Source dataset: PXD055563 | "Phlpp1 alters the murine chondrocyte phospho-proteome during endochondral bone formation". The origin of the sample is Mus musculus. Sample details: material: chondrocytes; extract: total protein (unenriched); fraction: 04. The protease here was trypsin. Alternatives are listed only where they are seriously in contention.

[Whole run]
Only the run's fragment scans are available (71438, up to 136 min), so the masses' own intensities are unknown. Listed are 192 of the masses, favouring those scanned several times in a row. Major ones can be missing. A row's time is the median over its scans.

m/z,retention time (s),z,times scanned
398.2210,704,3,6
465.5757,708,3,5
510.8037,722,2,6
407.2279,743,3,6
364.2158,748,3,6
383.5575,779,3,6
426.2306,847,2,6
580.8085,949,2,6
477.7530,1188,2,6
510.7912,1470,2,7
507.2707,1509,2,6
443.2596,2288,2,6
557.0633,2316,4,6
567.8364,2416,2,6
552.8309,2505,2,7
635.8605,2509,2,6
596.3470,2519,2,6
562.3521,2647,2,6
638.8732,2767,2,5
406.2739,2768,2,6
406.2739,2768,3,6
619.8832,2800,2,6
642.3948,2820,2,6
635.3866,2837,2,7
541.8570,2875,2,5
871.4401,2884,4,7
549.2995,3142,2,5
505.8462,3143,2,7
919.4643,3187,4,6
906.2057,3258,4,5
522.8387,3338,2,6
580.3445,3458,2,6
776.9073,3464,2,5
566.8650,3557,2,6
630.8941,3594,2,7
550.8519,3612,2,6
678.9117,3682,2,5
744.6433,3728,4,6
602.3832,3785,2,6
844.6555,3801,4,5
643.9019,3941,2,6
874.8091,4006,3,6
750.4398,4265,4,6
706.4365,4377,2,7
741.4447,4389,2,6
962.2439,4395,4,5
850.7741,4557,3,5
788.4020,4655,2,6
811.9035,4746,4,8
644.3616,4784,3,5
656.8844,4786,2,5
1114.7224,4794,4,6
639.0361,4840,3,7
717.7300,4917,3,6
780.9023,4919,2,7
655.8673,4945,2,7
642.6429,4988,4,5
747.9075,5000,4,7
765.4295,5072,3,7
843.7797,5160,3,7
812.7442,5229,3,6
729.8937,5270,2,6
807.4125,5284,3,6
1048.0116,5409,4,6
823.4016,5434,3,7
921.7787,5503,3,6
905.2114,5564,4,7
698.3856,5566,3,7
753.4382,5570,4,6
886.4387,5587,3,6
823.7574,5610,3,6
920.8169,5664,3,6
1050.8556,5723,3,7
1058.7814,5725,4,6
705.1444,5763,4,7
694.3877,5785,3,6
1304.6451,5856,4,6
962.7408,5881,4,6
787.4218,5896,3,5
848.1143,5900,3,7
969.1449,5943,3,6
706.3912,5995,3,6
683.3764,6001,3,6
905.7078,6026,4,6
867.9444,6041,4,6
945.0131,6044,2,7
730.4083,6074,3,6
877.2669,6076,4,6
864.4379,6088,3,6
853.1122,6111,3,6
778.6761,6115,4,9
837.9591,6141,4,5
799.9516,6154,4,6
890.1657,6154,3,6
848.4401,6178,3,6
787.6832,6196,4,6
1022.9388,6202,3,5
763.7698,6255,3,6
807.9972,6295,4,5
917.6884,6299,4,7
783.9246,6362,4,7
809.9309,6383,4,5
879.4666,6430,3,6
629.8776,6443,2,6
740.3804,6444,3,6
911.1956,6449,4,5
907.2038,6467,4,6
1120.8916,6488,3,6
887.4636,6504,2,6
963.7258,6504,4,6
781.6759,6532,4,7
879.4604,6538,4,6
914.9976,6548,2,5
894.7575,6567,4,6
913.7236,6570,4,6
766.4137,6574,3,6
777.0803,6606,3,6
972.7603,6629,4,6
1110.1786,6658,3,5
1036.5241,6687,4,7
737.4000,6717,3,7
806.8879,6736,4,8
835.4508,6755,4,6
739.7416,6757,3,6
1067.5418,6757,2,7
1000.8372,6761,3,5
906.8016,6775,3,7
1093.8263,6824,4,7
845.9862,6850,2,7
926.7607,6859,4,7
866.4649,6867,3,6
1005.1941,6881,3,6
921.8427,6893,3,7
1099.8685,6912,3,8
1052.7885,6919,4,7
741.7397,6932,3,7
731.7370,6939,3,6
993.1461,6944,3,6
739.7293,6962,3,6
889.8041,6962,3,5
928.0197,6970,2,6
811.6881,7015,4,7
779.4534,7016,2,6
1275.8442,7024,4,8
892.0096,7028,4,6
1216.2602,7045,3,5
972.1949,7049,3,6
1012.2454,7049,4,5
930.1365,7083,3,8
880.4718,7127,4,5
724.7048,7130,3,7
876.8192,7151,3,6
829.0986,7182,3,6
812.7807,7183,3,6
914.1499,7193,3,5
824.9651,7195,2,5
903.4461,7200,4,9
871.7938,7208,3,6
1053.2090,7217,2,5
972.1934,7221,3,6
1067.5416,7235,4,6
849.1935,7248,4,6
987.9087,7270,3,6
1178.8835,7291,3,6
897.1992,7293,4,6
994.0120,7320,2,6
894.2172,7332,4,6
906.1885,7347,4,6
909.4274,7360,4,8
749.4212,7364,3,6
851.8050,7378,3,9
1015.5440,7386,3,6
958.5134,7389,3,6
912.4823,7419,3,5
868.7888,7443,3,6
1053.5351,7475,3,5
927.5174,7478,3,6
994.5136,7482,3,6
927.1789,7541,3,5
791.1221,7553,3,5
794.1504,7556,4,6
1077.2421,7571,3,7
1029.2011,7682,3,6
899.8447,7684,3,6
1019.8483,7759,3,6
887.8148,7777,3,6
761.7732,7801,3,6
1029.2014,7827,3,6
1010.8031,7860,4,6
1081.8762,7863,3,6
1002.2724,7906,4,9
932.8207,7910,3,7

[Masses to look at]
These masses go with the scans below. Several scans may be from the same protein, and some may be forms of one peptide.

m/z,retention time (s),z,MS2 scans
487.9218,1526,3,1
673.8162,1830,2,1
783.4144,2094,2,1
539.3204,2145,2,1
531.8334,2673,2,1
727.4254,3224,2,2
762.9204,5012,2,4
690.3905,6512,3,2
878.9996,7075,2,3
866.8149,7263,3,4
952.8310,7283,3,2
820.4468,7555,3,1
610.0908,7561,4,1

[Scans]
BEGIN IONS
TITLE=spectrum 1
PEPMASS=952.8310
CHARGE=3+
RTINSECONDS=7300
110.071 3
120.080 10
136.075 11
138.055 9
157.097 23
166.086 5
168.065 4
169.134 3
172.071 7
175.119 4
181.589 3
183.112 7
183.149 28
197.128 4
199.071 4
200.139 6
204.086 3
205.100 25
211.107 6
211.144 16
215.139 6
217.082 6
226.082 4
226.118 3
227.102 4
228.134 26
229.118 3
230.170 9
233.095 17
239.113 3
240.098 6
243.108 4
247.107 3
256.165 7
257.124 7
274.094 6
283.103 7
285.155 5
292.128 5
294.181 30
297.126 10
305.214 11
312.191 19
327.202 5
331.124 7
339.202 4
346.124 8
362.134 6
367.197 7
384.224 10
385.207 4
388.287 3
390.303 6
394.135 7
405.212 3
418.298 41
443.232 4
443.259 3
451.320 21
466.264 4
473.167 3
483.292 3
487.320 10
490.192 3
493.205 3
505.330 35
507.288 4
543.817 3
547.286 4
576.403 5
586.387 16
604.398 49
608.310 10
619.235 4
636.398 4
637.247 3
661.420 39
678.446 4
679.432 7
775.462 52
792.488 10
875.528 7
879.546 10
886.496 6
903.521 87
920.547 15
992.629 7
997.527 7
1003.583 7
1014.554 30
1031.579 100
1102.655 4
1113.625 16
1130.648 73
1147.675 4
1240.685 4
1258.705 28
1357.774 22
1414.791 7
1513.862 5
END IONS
Peaks accounted for: 166.086 y_1 | 297.126 y_2 | 608.310 y_5 | 418.298 b_1 | 505.330 b_2 | 604.398 b_3 | 661.420 b_4 | 775.462 b_5 | 903.521 b_6 | 1031.579 b_7 | 1130.648 b_8 | 1258.705 b_9 | 1357.774 b_10 | 1414.791 b_11 | 1513.862 b_12 | 487.320 b_2-H2O | 586.387 b_3-H2O | 886.496 b_6-NH3 | 1014.554 b_7-NH3 | 1113.625 b_8-NH3 | 1240.685 b_9-H2O | 390.303 a_1 | 576.403 a_3 | 875.528 a_6 | 1003.583 a_7 | 1102.655 a_8 | 157.097 int(VG) | 172.071 int(GN) | 183.149 int(PI-CO) | 197.128 int(IT-H2O) | 199.071 int(SE-H2O) | 200.139 int(QV-CO) | 205.100 int(TM-CO) | 211.144 int(PI) | 215.139 int(IT) | 217.082 int(SE) | 227.102 int(EP) | 228.134 int(QV) | 233.095 int(TM) | 243.108 int(NQ) | 256.165 int(VGV) | 257.124 int(QQ) | 285.155 int(QVG) | 292.128 int(QY) | 294.181 int(PIT-H2O) | 312.191 int(PIT) | 327.202 int(VQV) | 346.124 int(SEE) | 384.224 int(VQVG) | 443.232 int(PITM) | 120.080 Imm-F | 136.075 Imm-Y | 305.214 whole tag
Best match: (+304.21)-LSVGNQQVQVGVVQYSEEPITMF (confidence 99%)

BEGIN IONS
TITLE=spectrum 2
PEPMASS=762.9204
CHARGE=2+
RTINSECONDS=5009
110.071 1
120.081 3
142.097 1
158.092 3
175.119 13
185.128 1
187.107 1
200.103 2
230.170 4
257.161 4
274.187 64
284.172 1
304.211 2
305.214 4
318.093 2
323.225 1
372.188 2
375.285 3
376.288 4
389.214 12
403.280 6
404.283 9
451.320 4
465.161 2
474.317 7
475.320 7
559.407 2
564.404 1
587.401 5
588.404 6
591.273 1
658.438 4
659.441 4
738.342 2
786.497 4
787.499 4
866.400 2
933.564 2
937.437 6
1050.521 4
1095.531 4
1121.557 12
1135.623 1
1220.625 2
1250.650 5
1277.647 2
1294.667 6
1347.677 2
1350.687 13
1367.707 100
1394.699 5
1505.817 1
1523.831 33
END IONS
Peaks accounted for: 175.119 y_1 | 274.187 y_2 | 389.214 y_3 | 591.273 y_5 | 738.342 y_6 | 866.400 y_7 | 937.437 y_8 | 1050.521 y_9 | 1121.557 y_10 | 404.283 b_1 | 475.320 b_2 | 588.404 b_3 | 659.441 b_4 | 787.499 b_5 | 158.092 y_1-NH3 | 257.161 y_2-NH3 | 372.188 y_3-NH3 | 376.288 a_1 | 185.128 int(AI) | 200.103 int(AQ) | 318.093 int(SDD) | 465.161 int(FSDD) | 120.081 Imm-F | 305.214 whole tag
Best match: (+304.21)-VAIAQFSDDVR (confidence 99%)

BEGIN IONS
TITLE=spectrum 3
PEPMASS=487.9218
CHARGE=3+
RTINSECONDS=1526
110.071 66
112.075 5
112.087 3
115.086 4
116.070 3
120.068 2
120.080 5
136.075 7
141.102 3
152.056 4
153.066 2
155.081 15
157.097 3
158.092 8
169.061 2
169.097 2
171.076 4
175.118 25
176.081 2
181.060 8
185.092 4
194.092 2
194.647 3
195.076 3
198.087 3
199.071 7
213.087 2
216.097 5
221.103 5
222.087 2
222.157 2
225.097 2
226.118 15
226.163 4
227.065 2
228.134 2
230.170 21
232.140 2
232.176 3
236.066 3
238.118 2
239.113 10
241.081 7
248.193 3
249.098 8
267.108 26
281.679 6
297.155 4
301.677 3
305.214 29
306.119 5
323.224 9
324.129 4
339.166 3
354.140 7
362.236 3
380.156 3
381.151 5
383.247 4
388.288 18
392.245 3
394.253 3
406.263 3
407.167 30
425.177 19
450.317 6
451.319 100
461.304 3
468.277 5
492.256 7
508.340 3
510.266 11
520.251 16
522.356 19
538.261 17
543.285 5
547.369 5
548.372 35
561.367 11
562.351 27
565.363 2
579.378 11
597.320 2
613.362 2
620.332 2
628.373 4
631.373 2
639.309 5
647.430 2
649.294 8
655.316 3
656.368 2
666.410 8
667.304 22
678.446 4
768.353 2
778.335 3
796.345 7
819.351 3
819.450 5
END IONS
Peaks accounted for: 451.319 y_1 | 226.163 y_1++ | 579.378 y_2 | 666.410 y_3 | 267.108 b_2 | 324.129 b_3 | 425.177 b_4 | 538.261 b_5 | 667.304 b_6 | 796.345 b_7 | 561.367 y_2-H2O | 562.351 y_2-NH3 | 281.679 y_2-NH3++ | 249.098 b_2-H2O | 306.119 b_3-H2O | 407.167 b_4-H2O | 520.251 b_5-H2O | 649.294 b_6-H2O | 778.335 b_7-H2O | 239.113 a_2 | 510.266 a_5 | 639.309 a_6 | 768.353 a_7 | 198.087 int(SQ-H2O) | 216.097 int(SQ) | 110.071 Imm-H | 305.214 whole tag
Best match: HEGTIEESQK(+304.21) (confidence 99%)

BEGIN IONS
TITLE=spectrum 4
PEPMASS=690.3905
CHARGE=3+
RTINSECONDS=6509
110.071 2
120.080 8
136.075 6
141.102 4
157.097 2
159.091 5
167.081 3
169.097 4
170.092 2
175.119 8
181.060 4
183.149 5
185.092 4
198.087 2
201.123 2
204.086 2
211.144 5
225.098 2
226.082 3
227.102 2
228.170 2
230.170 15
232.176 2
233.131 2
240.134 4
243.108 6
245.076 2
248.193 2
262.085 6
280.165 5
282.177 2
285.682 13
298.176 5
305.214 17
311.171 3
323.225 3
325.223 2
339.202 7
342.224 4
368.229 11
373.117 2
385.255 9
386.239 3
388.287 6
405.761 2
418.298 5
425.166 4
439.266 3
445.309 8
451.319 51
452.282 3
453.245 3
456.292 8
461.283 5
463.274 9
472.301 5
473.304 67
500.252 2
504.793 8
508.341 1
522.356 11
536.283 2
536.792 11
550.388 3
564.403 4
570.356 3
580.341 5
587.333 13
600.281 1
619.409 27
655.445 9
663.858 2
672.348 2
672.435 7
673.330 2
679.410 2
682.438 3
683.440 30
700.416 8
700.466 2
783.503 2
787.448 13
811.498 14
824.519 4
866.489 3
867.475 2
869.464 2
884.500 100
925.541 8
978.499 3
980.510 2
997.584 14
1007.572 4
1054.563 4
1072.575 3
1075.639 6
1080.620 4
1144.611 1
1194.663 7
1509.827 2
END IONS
Peaks accounted for: 175.119 y_1 | 385.255 y_3 | 456.292 y_4 | 587.333 y_5 | 700.416 y_6 | 787.448 y_7 | 884.500 y_8 | 997.584 y_9 | 1144.611 y_10 | 473.304 b_2 | 570.356 b_3 | 683.440 b_4 | 811.498 b_5 | 925.541 b_6 | 1072.575 b_7 | 368.229 y_3-NH3 | 439.266 y_4-NH3 | 866.489 y_8-H2O | 867.475 y_8-NH3 | 1080.620 y_10-CH4SO | 1194.663 y_11-CH4SO | 1054.563 b_7-H2O | 445.309 a_2 | 655.445 a_4 | 783.503 a_5 | 141.102 int(AP-CO) | 157.097 int(PS-CO) | 167.081 int(PS-H2O) | 169.097 int(AP) | 183.149 int(PL-CO) | 185.092 int(PS) | 201.123 int(SL) | 211.144 int(PL) | 243.108 int(QN) | 262.085 int(NM(+15.99)) | 280.165 int(LPS-H2O) | 298.176 int(LPS) | 339.202 int(PLQ) | 453.245 int(PLQN) | 500.252 int(PSLMA) | 600.281 int(PLQNM(+15.99)) | 305.214 whole tag
Best match: (+304.21)-PAPLQNM(+15.99)LPSLMAPLR (confidence 99%)

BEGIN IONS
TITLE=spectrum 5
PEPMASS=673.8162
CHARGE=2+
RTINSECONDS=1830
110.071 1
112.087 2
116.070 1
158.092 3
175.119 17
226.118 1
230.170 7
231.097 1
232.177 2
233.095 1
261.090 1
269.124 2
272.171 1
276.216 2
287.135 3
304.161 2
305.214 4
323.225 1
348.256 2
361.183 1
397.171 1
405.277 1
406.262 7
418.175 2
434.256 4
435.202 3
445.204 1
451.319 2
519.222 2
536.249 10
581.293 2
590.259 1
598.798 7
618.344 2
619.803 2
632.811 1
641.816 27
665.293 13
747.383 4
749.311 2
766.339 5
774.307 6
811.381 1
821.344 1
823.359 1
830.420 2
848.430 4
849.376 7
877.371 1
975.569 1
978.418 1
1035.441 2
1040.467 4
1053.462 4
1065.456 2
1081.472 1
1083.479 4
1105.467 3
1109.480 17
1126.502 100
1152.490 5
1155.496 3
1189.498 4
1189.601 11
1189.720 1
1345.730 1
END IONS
Peaks accounted for: 175.119 y_1 | 304.161 y_2 | 435.202 y_3 | 536.249 y_4 | 665.293 y_5 | 766.339 y_6 | 434.256 b_1 | 581.293 b_2 | 811.381 b_4 | 158.092 y_1-NH3 | 287.135 y_2-NH3 | 418.175 y_3-NH3 | 519.222 y_4-NH3 | 749.311 y_6-NH3 | 849.376 y_7-CH4SO | 618.344 b_3-CH4SO | 747.383 b_4-CH4SO | 848.430 b_5-CH4SO | 406.262 a_1 | 641.816 parent-CH4SO++ | 112.087 Imm-R-NH3 | 305.214 whole tag
Best match: (+304.21)-EM(+15.99)TETMER (confidence 99%)

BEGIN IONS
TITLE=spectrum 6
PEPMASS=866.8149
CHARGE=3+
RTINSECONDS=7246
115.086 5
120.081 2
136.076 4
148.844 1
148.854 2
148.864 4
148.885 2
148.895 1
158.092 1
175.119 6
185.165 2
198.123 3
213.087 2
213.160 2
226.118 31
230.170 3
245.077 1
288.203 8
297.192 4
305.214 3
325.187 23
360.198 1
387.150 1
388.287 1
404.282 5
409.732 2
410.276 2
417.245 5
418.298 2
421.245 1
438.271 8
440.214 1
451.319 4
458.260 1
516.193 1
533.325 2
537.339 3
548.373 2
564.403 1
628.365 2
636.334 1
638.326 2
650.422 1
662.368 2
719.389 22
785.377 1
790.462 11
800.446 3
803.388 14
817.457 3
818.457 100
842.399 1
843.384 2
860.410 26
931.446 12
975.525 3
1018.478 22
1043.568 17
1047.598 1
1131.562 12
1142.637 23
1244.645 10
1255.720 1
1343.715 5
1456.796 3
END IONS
Peaks accounted for: 175.119 y_1 | 288.203 y_2 | 417.245 y_3 | 803.388 y_7 | 860.410 y_8 | 931.446 y_9 | 1018.478 y_10 | 1131.562 y_11 | 1244.645 y_12 | 1343.715 y_13 | 1456.796 y_14 | 404.282 b_1 | 533.325 b_2 | 662.368 b_3 | 719.389 b_4 | 818.457 b_5 | 1043.568 b_7 | 1142.637 b_8 | 1255.720 b_9 | 158.092 y_1-NH3 | 785.377 y_7-H2O | 842.399 y_8-H2O | 843.384 y_8-NH3 | 800.446 b_5-H2O | 790.462 a_5 | 185.165 int(VL-CO) | 198.123 int(PQ-CO) | 213.160 int(VL) | 226.118 int(PQ) | 245.077 int(DE) | 325.187 int(VPQ) | 387.150 int(PSSD) | 438.271 int(PQVL) | 516.193 int(PSSDE) | 537.339 int(PQVLV) | 650.422 int(PQVLVL) | 305.214 whole tag
Best match: (+304.21)-VEEGVPQVLVLISAGPSSDEIR (confidence 99%)

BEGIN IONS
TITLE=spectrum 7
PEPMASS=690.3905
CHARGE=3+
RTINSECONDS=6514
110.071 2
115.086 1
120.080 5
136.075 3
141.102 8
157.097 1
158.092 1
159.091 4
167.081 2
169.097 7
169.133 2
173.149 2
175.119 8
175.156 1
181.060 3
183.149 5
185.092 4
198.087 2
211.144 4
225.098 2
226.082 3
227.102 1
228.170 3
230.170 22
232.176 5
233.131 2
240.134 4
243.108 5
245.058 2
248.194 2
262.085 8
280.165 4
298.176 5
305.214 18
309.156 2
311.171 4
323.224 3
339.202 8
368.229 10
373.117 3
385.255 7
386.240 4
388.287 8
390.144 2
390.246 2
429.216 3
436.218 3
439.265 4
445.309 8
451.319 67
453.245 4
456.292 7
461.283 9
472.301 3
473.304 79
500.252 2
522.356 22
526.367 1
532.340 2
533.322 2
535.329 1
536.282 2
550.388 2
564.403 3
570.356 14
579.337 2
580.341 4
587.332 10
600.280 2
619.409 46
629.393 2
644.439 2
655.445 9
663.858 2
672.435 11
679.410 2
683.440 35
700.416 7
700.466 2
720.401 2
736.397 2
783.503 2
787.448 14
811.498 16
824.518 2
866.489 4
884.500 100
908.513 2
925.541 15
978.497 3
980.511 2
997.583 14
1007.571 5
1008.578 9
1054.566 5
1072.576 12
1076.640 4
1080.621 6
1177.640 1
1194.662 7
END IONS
Same precursor as scan 4 and at about the same time. Shared peaks include scan 4's y_1, y_3, y_4, y_5, y_6, y_7, y_8 and y_9.
Peaks accounted for: 175.119 y_1 | 385.255 y_3 | 456.292 y_4 | 587.332 y_5 | 700.416 y_6 | 787.448 y_7 | 884.500 y_8 | 997.583 y_9 | 473.304 b_2 | 570.356 b_3 | 683.440 b_4 | 811.498 b_5 | 925.541 b_6 | 1072.576 b_7 | 158.092 y_1-NH3 | 368.229 y_3-NH3 | 439.265 y_4-NH3 | 866.489 y_8-H2O | 1080.621 y_10-CH4SO | 1194.662 y_11-CH4SO | 908.513 b_6-NH3 | 1008.578 b_7-CH4SO | 1054.566 b_7-H2O | 445.309 a_2 | 655.445 a_4 | 783.503 a_5 | 141.102 int(AP-CO) | 157.097 int(PS-CO) | 167.081 int(PS-H2O) | 169.097 int(AP) | 183.149 int(PL-CO) | 185.092 int(PS) | 211.144 int(PL) | 243.108 int(QN) | 262.085 int(NM(+15.99)) | 280.165 int(LPS-H2O) | 298.176 int(LPS) | 339.202 int(PLQ) | 390.144 int(QNM(+15.99)) | 429.216 int(PSLM) | 453.245 int(PLQN) | 500.252 int(PSLMA) | 600.280 int(PLQNM(+15.99)) | 305.214 whole tag
Best match: (+304.21)-PAPLQNM(+15.99)LPSLMAPLR (confidence 99%)

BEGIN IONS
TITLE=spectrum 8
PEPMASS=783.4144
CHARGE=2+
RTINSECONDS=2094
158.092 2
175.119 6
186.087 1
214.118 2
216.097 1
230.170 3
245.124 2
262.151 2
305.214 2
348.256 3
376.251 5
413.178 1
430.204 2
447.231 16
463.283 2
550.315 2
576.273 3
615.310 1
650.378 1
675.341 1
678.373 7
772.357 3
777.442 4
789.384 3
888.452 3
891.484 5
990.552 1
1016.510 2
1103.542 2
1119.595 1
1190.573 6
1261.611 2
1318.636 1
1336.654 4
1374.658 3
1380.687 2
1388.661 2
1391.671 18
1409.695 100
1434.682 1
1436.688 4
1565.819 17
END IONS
Peaks accounted for: 175.119 y_1 | 262.151 y_2 | 447.231 y_4 | 576.273 y_5 | 675.341 y_6 | 789.384 y_7 | 888.452 y_8 | 1016.510 y_9 | 1103.542 y_10 | 1190.573 y_11 | 376.251 b_1 | 463.283 b_2 | 550.315 b_3 | 678.373 b_4 | 777.442 b_5 | 891.484 b_6 | 990.552 b_7 | 1119.595 b_8 | 158.092 y_1-NH3 | 245.124 y_2-NH3 | 430.204 y_4-NH3 | 772.357 y_7-NH3 | 348.256 a_1 | 650.378 a_4 | 1565.819 parent | 305.214 whole tag
Best match: (+304.21)-ASSQVNVEGQSR (confidence 99%)

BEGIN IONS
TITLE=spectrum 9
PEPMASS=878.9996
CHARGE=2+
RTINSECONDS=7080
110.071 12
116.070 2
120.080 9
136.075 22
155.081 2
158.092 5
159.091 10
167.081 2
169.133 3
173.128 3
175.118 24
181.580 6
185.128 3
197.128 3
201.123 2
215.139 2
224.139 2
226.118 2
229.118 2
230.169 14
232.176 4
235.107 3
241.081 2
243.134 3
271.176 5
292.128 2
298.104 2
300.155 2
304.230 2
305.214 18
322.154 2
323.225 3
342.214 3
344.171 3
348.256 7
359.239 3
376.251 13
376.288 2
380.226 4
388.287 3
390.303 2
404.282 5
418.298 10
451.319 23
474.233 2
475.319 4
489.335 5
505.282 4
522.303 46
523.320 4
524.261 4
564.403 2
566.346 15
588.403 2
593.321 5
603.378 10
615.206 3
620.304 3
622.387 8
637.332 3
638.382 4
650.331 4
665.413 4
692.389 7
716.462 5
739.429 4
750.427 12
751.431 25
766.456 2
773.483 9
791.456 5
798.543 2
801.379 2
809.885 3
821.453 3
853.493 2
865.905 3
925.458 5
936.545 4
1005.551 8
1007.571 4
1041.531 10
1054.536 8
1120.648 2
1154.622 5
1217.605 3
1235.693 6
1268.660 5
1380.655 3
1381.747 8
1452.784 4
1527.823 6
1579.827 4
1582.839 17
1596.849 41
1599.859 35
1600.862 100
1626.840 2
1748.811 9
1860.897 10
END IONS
Peaks accounted for: 175.118 y_1 | 359.239 y_3 | 522.303 y_4 | 637.332 y_5 | 821.453 y_7 | 1041.531 y_9 | 1154.622 y_10 | 1268.660 y_11 | 1381.747 y_12 | 376.251 b_1 | 489.335 b_2 | 603.378 b_3 | 716.462 b_4 | 773.483 b_5 | 936.545 b_6 | 1235.693 b_9 | 158.092 y_1-NH3 | 271.176 y_2-NH3 | 342.214 y_3-NH3 | 620.304 y_5-NH3 | 348.256 a_1 | 292.128 int(GYA) | 300.155 int(ALD) | 136.075 Imm-Y | 305.214 whole tag
Best match: (+304.21)-ALNLGYALDYALR (confidence 99%)

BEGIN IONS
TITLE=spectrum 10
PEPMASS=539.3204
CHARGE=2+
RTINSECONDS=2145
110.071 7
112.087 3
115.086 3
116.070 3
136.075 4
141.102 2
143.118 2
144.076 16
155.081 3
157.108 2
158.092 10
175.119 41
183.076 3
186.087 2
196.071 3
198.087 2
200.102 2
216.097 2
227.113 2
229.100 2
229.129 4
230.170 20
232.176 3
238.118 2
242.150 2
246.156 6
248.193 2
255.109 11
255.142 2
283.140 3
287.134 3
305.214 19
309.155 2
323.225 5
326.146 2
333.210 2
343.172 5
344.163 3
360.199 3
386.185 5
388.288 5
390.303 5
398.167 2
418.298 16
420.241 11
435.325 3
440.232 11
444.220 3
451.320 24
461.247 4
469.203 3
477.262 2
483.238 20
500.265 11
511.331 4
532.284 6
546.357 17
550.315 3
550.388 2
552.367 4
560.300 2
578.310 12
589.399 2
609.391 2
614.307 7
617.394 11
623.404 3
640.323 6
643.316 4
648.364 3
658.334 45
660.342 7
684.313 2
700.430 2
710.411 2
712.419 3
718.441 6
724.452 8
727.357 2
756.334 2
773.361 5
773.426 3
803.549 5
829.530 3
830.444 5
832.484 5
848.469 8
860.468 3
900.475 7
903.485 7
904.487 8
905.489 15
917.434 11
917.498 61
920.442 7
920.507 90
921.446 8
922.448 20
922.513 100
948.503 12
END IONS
Peaks accounted for: 175.119 y_1 | 246.156 y_2 | 360.199 y_3 | 461.247 y_4 | 532.284 y_5 | 660.342 y_6 | 418.298 b_1 | 546.357 b_2 | 617.394 b_3 | 718.441 b_4 | 832.484 b_5 | 157.108 y_1-H2O | 158.092 y_1-NH3 | 229.129 y_2-NH3 | 343.172 y_3-NH3 | 444.220 y_4-NH3 | 643.316 y_6-NH3 | 700.430 b_4-H2O | 390.303 a_1 | 589.399 a_3 | 112.087 Imm-R-NH3 | 305.214 whole tag
Best match: (+304.21)-LQATNAR (confidence 99%)

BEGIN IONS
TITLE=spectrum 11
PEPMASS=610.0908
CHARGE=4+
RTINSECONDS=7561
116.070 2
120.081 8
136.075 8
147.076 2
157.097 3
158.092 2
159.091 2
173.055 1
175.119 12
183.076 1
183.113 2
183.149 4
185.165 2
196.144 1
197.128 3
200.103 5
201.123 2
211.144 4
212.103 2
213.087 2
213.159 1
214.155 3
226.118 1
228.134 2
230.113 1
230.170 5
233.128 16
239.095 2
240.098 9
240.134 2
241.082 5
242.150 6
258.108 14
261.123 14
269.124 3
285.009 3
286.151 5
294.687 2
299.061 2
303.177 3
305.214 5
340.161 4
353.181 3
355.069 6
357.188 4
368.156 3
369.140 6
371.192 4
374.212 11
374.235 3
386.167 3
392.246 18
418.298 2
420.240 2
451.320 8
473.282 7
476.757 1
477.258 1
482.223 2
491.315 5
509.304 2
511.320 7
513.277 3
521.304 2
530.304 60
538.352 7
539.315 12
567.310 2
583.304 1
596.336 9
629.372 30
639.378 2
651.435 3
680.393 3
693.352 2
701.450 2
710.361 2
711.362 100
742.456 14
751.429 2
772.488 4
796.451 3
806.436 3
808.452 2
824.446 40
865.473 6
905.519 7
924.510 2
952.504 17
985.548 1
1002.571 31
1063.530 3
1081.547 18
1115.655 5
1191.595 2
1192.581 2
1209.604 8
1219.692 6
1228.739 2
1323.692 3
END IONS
Peaks accounted for: 175.119 y_1 | 303.177 y_2 | 374.212 y_3 | 473.282 y_4 | 530.304 y_5 | 629.372 y_6 | 742.456 y_7 | 905.519 y_8 | 1002.571 y_9 | 1115.655 y_10 | 1228.739 y_11 | 392.246 b_1 | 539.315 b_2 | 596.336 b_3 | 711.362 b_4 | 824.446 b_5 | 952.504 b_6 | 1081.547 b_7 | 1209.604 b_8 | 158.092 y_1-NH3 | 286.151 y_2-NH3 | 357.188 y_3-NH3 | 513.277 y_5-NH3 | 985.548 y_9-NH3 | 521.304 b_2-H2O | 693.352 b_4-H2O | 806.436 b_5-H2O | 1063.530 b_7-H2O | 1191.595 b_8-H2O | 1192.581 b_8-NH3 | 511.320 a_2 | 796.451 a_5 | 924.510 a_6 | 157.097 int(VG) | 173.055 int(GD) | 183.149 int(LP-CO) | 185.165 int(LV-CO) | 200.103 int(AQ) | 211.144 int(LP) | 213.159 int(LV) | 214.155 int(LQ-CO) | 228.134 int(GVA) | 230.113 int(QE-CO) | 233.128 int(PY-CO) | 240.098 int(QE-H2O) | 242.150 int(LQ) | 258.108 int(QE) | 261.123 int(PY) | 353.181 int(LQE-H2O) | 368.156 int(QEQ-H2O) | 371.192 int(LQE) | 386.167 int(QEQ) | 120.081 Imm-F | 136.075 Imm-Y | 305.214 whole tag
Best match: (+304.21)-SFGDLQEQILPYLVGVAQR (confidence 99%)

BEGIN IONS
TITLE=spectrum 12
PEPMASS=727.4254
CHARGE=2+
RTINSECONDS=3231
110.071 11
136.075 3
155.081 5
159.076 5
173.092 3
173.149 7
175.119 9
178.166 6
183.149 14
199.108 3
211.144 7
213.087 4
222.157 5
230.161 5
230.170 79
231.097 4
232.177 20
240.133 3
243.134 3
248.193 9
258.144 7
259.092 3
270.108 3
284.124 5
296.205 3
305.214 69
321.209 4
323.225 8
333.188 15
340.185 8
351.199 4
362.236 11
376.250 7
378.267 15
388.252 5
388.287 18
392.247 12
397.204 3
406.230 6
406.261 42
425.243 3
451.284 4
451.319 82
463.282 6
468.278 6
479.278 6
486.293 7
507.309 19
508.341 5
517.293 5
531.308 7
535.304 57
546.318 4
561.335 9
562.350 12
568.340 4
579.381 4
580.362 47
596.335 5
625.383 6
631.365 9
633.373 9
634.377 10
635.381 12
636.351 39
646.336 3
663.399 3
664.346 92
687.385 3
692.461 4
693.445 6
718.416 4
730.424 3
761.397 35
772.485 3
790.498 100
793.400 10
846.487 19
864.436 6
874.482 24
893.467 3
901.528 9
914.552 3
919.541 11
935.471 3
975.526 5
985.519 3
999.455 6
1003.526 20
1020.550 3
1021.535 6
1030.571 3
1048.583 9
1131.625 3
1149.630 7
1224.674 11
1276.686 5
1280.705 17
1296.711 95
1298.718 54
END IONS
Peaks accounted for: 451.319 y_1 | 580.362 y_2 | 693.445 y_3 | 790.498 y_4 | 919.541 y_5 | 1048.583 y_6 | 406.261 b_1 | 535.304 b_2 | 664.346 b_3 | 761.397 b_4 | 874.482 b_5 | 1003.526 b_6 | 562.350 y_2-H2O | 772.485 y_4-H2O | 901.528 y_5-H2O | 1030.571 y_6-H2O | 517.293 b_2-H2O | 646.336 b_3-H2O | 985.519 b_6-H2O | 378.267 a_1 | 507.309 a_2 | 636.351 a_3 | 846.487 a_5 | 975.526 a_6 | 718.416 parent-H2O++ | 183.149 int(PI-CO) | 211.144 int(PI) | 231.097 int(EE-CO) | 243.134 int(IE) | 259.092 int(EE) | 340.185 int(EPI) | 305.214 whole tag
Best match: (+304.21)-TEEPIEK(+304.21) (confidence 99%)

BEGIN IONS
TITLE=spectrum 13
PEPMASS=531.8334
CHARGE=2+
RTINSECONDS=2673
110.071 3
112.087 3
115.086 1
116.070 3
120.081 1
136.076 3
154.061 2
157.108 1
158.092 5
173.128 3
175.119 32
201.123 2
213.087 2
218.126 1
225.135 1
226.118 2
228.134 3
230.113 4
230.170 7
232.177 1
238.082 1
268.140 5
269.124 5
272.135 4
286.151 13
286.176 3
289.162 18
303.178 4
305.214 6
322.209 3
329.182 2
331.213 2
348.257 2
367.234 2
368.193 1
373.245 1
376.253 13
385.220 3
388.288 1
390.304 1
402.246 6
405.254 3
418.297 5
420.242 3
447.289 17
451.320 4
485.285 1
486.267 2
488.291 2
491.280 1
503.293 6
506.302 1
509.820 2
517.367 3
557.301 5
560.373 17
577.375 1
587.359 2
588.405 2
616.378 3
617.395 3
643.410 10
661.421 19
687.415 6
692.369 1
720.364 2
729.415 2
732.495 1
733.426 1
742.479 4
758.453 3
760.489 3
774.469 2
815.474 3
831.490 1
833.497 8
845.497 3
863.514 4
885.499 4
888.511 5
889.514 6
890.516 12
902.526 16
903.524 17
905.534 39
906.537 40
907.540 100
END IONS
Peaks accounted for: 175.119 y_1 | 303.178 y_2 | 402.246 y_3 | 503.293 y_4 | 616.378 y_5 | 687.415 y_6 | 376.253 b_1 | 447.289 b_2 | 560.373 b_3 | 661.421 b_4 | 760.489 b_5 | 157.108 y_1-H2O | 158.092 y_1-NH3 | 286.151 y_2-NH3 | 385.220 y_3-NH3 | 485.285 y_4-H2O | 486.267 y_4-NH3 | 643.410 b_4-H2O | 742.479 b_5-H2O | 348.257 a_1 | 732.495 a_5 | 286.176 int(AIT) | 329.182 int(TVQ) | 112.087 Imm-R-NH3 | 305.214 whole tag
Best match: (+304.21)-AAITVQR (confidence 99%)

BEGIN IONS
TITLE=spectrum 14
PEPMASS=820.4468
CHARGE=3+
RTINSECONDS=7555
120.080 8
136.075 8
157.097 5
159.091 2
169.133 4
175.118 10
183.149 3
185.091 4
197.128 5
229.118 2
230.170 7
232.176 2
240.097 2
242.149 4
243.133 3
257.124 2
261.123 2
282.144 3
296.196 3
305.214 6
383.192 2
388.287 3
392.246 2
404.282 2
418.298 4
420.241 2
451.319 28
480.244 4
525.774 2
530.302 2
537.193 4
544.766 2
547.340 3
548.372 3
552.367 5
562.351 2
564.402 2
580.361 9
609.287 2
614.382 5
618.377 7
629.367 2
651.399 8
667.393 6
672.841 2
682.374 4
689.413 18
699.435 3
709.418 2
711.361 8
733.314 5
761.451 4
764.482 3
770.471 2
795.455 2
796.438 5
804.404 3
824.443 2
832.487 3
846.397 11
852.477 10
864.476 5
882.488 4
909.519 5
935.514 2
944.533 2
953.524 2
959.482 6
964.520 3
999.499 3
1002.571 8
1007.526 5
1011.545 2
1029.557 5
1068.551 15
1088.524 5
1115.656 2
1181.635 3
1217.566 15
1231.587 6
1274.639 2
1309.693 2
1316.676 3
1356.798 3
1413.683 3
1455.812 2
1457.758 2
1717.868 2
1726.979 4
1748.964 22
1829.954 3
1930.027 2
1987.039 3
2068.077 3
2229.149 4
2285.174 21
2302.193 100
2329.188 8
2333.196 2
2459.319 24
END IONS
Against scan 11, the neutral mass is about 21.98 Da heavier. Shared peaks include that scan's b_1, b_4, b_5, y_1, y_5, y_6, y_9 and y_10. Moved by the same mass: scan 11's b_8 to 1231.587.
Peaks accounted for: 175.118 y_1 | 530.302 y_5 | 629.367 y_6 | 1002.571 y_9 | 1115.656 y_10 | 1356.798 y_12 | 1748.964 y_15 | 2068.077 y_18 | 392.246 b_1 | 711.361 b_4 | 824.443 b_5 | 1231.587 b_8 | 1457.758 b_10 | 1717.868 b_12 | 1930.027 b_14 | 1987.039 b_15 | 2459.319 parent | 120.080 Imm-F | 136.075 Imm-Y | 305.214 whole tag
Best match: (+304.21)-SFGDLQEQILPYLVGVAQR + a sodium ion in place of a proton (+21.982 Da) (site open) (confidence 90%)

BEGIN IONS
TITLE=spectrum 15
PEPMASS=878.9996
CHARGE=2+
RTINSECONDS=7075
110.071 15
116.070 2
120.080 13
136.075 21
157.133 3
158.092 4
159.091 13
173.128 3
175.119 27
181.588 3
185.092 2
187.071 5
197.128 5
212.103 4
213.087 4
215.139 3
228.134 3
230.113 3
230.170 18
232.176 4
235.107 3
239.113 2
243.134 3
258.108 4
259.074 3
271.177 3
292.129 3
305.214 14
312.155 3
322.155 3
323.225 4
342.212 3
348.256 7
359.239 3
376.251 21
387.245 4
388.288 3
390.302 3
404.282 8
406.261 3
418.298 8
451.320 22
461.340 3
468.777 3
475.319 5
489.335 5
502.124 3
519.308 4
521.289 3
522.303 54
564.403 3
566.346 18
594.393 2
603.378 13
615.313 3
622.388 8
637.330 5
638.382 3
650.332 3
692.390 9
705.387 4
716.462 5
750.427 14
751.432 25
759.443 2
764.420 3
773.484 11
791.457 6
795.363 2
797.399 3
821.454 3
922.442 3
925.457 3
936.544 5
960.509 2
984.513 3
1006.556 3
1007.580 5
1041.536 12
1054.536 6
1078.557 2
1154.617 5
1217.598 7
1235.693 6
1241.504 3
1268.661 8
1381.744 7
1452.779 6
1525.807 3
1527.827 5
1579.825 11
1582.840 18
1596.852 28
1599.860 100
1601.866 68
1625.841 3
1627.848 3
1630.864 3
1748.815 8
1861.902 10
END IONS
The same precursor as scan 9 and at about the same time. The peaks in common include that scan's y_3, y_4, y_5, y_7, y_9, y_10, y_11 and y_12.
Peaks accounted for: 175.119 y_1 | 359.239 y_3 | 522.303 y_4 | 637.330 y_5 | 821.454 y_7 | 984.513 y_8 | 1041.536 y_9 | 1154.617 y_10 | 1268.661 y_11 | 1381.744 y_12 | 376.251 b_1 | 489.335 b_2 | 603.378 b_3 | 716.462 b_4 | 773.484 b_5 | 936.544 b_6 | 1007.580 b_7 | 1235.693 b_9 | 158.092 y_1-NH3 | 271.177 y_2-NH3 | 342.212 y_3-NH3 | 1452.779 b_11-NH3 | 348.256 a_1 | 461.340 a_2 | 292.129 int(GYA) | 136.075 Imm-Y | 305.214 whole tag
Best match: (+304.21)-ALNLGYALDYALR (confidence 99%)

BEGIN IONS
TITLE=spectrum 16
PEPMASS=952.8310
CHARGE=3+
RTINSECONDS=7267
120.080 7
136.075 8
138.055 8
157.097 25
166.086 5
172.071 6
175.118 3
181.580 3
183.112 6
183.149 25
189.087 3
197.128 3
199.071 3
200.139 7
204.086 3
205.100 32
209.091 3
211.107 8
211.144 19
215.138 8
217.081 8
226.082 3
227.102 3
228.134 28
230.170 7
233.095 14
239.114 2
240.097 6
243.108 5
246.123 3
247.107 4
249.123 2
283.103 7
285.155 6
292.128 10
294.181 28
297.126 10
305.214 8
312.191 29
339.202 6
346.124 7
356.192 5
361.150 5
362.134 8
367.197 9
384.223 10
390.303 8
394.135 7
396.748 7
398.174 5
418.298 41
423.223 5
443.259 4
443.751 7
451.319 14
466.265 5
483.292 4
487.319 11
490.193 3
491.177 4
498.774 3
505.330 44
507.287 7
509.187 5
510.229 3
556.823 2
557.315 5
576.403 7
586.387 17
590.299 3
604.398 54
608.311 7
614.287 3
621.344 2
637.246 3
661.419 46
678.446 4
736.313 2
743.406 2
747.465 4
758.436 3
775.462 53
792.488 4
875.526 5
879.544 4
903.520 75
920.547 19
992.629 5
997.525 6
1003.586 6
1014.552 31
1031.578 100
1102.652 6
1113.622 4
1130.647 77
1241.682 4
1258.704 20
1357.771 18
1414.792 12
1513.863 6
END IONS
Same precursor as scan 1. The peaks in common include that scan's b_8, b_9, b_10, b_11, b_12, y_1, y_2 and y_5.
Peaks accounted for: 166.086 y_1 | 297.126 y_2 | 398.174 y_3 | 608.311 y_5 | 418.298 b_1 | 505.330 b_2 | 604.398 b_3 | 661.419 b_4 | 775.462 b_5 | 903.520 b_6 | 1031.578 b_7 | 1130.647 b_8 | 1258.704 b_9 | 1357.771 b_10 | 1414.792 b_11 | 1513.863 b_12 | 590.299 y_5-H2O | 487.319 b_2-H2O | 586.387 b_3-H2O | 758.436 b_5-NH3 | 1014.552 b_7-NH3 | 1113.622 b_8-NH3 | 1241.682 b_9-NH3 | 390.303 a_1 | 576.403 a_3 | 747.465 a_5 | 875.526 a_6 | 1003.586 a_7 | 1102.652 a_8 | 157.097 int(VG) | 172.071 int(GN) | 183.149 int(PI-CO) | 189.087 int(SE-CO) | 197.128 int(IT-H2O) | 199.071 int(SE-H2O) | 200.139 int(QV-CO) | 205.100 int(TM-CO) | 209.091 int(EP-H2O) | 211.144 int(PI) | 215.138 int(IT) | 217.081 int(SE) | 227.102 int(EP) | 228.134 int(QV) | 233.095 int(TM) | 243.108 int(NQ) | 285.155 int(QVG) | 292.128 int(QY) | 294.181 int(PIT-H2O) | 312.191 int(PIT) | 346.124 int(SEE) | 356.192 int(QQV) | 384.223 int(VQVG) | 509.187 int(YSEE) | 120.080 Imm-F | 136.075 Imm-Y | 305.214 whole tag
Best match: (+304.21)-LSVGNQQVQVGVVQYSEEPITMF (confidence 99%)

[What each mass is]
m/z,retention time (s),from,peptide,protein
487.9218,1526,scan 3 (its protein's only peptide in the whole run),HEGTIEESQK(+304.21),Znf280c (rests on one peptide)
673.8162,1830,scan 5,(+304.21)-EM(+15.99)TETMER,Myo5a
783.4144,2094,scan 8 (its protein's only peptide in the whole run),(+304.21)-ASSQVNVEGQSR,Rgs10 (rests on one peptide)
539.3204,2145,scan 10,(+304.21)-LQATNAR,Myo5a
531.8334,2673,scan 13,(+304.21)-AAITVQR,Myo5a (or a close relative)
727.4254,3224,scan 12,(+304.21)-TEEPIEK(+304.21),Myo5a
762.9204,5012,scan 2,(+304.21)-VAIAQFSDDVR,Col6a3
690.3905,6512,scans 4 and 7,(+304.21)-PAPLQNM(+15.99)LPSLMAPLR,Col6a3
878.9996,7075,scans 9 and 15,(+304.21)-ALNLGYALDYALR,Col6a3
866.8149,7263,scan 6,(+304.21)-VEEGVPQVLVLISAGPSSDEIR,Col6a3
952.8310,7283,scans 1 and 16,(+304.21)-LSVGNQQVQVGVVQYSEEPITMF,Col6a3
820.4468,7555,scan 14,(+304.21)-SFGDLQEQILPYLVGVAQR with a sodium ion in place of a proton (+21.982 Da) (unlocalised),Col6a3
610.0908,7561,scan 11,(+304.21)-SFGDLQEQILPYLVGVAQR,Col6a3

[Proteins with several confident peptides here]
- Scans 1, 2, 4, 6, 7, 9, 11, 14, 15 and 16: 6 peptides of Collagen alpha-3(VI) chain (Col6a3, E9PWQ3). These scans cover residues 271-293, 341-362, 406-424, 609-624, 874-884 and 912-924 of its 3284 residues.
- Scans 5, 10, 12 and 13: 4 peptides of Unconventional myosin-Va (Myo5a, Q99104). These scans cover residues 394-400, 792-798, 1051-1058 and 1140-1146 of its 1853 residues. 1 of the peptides could also come from a close relative.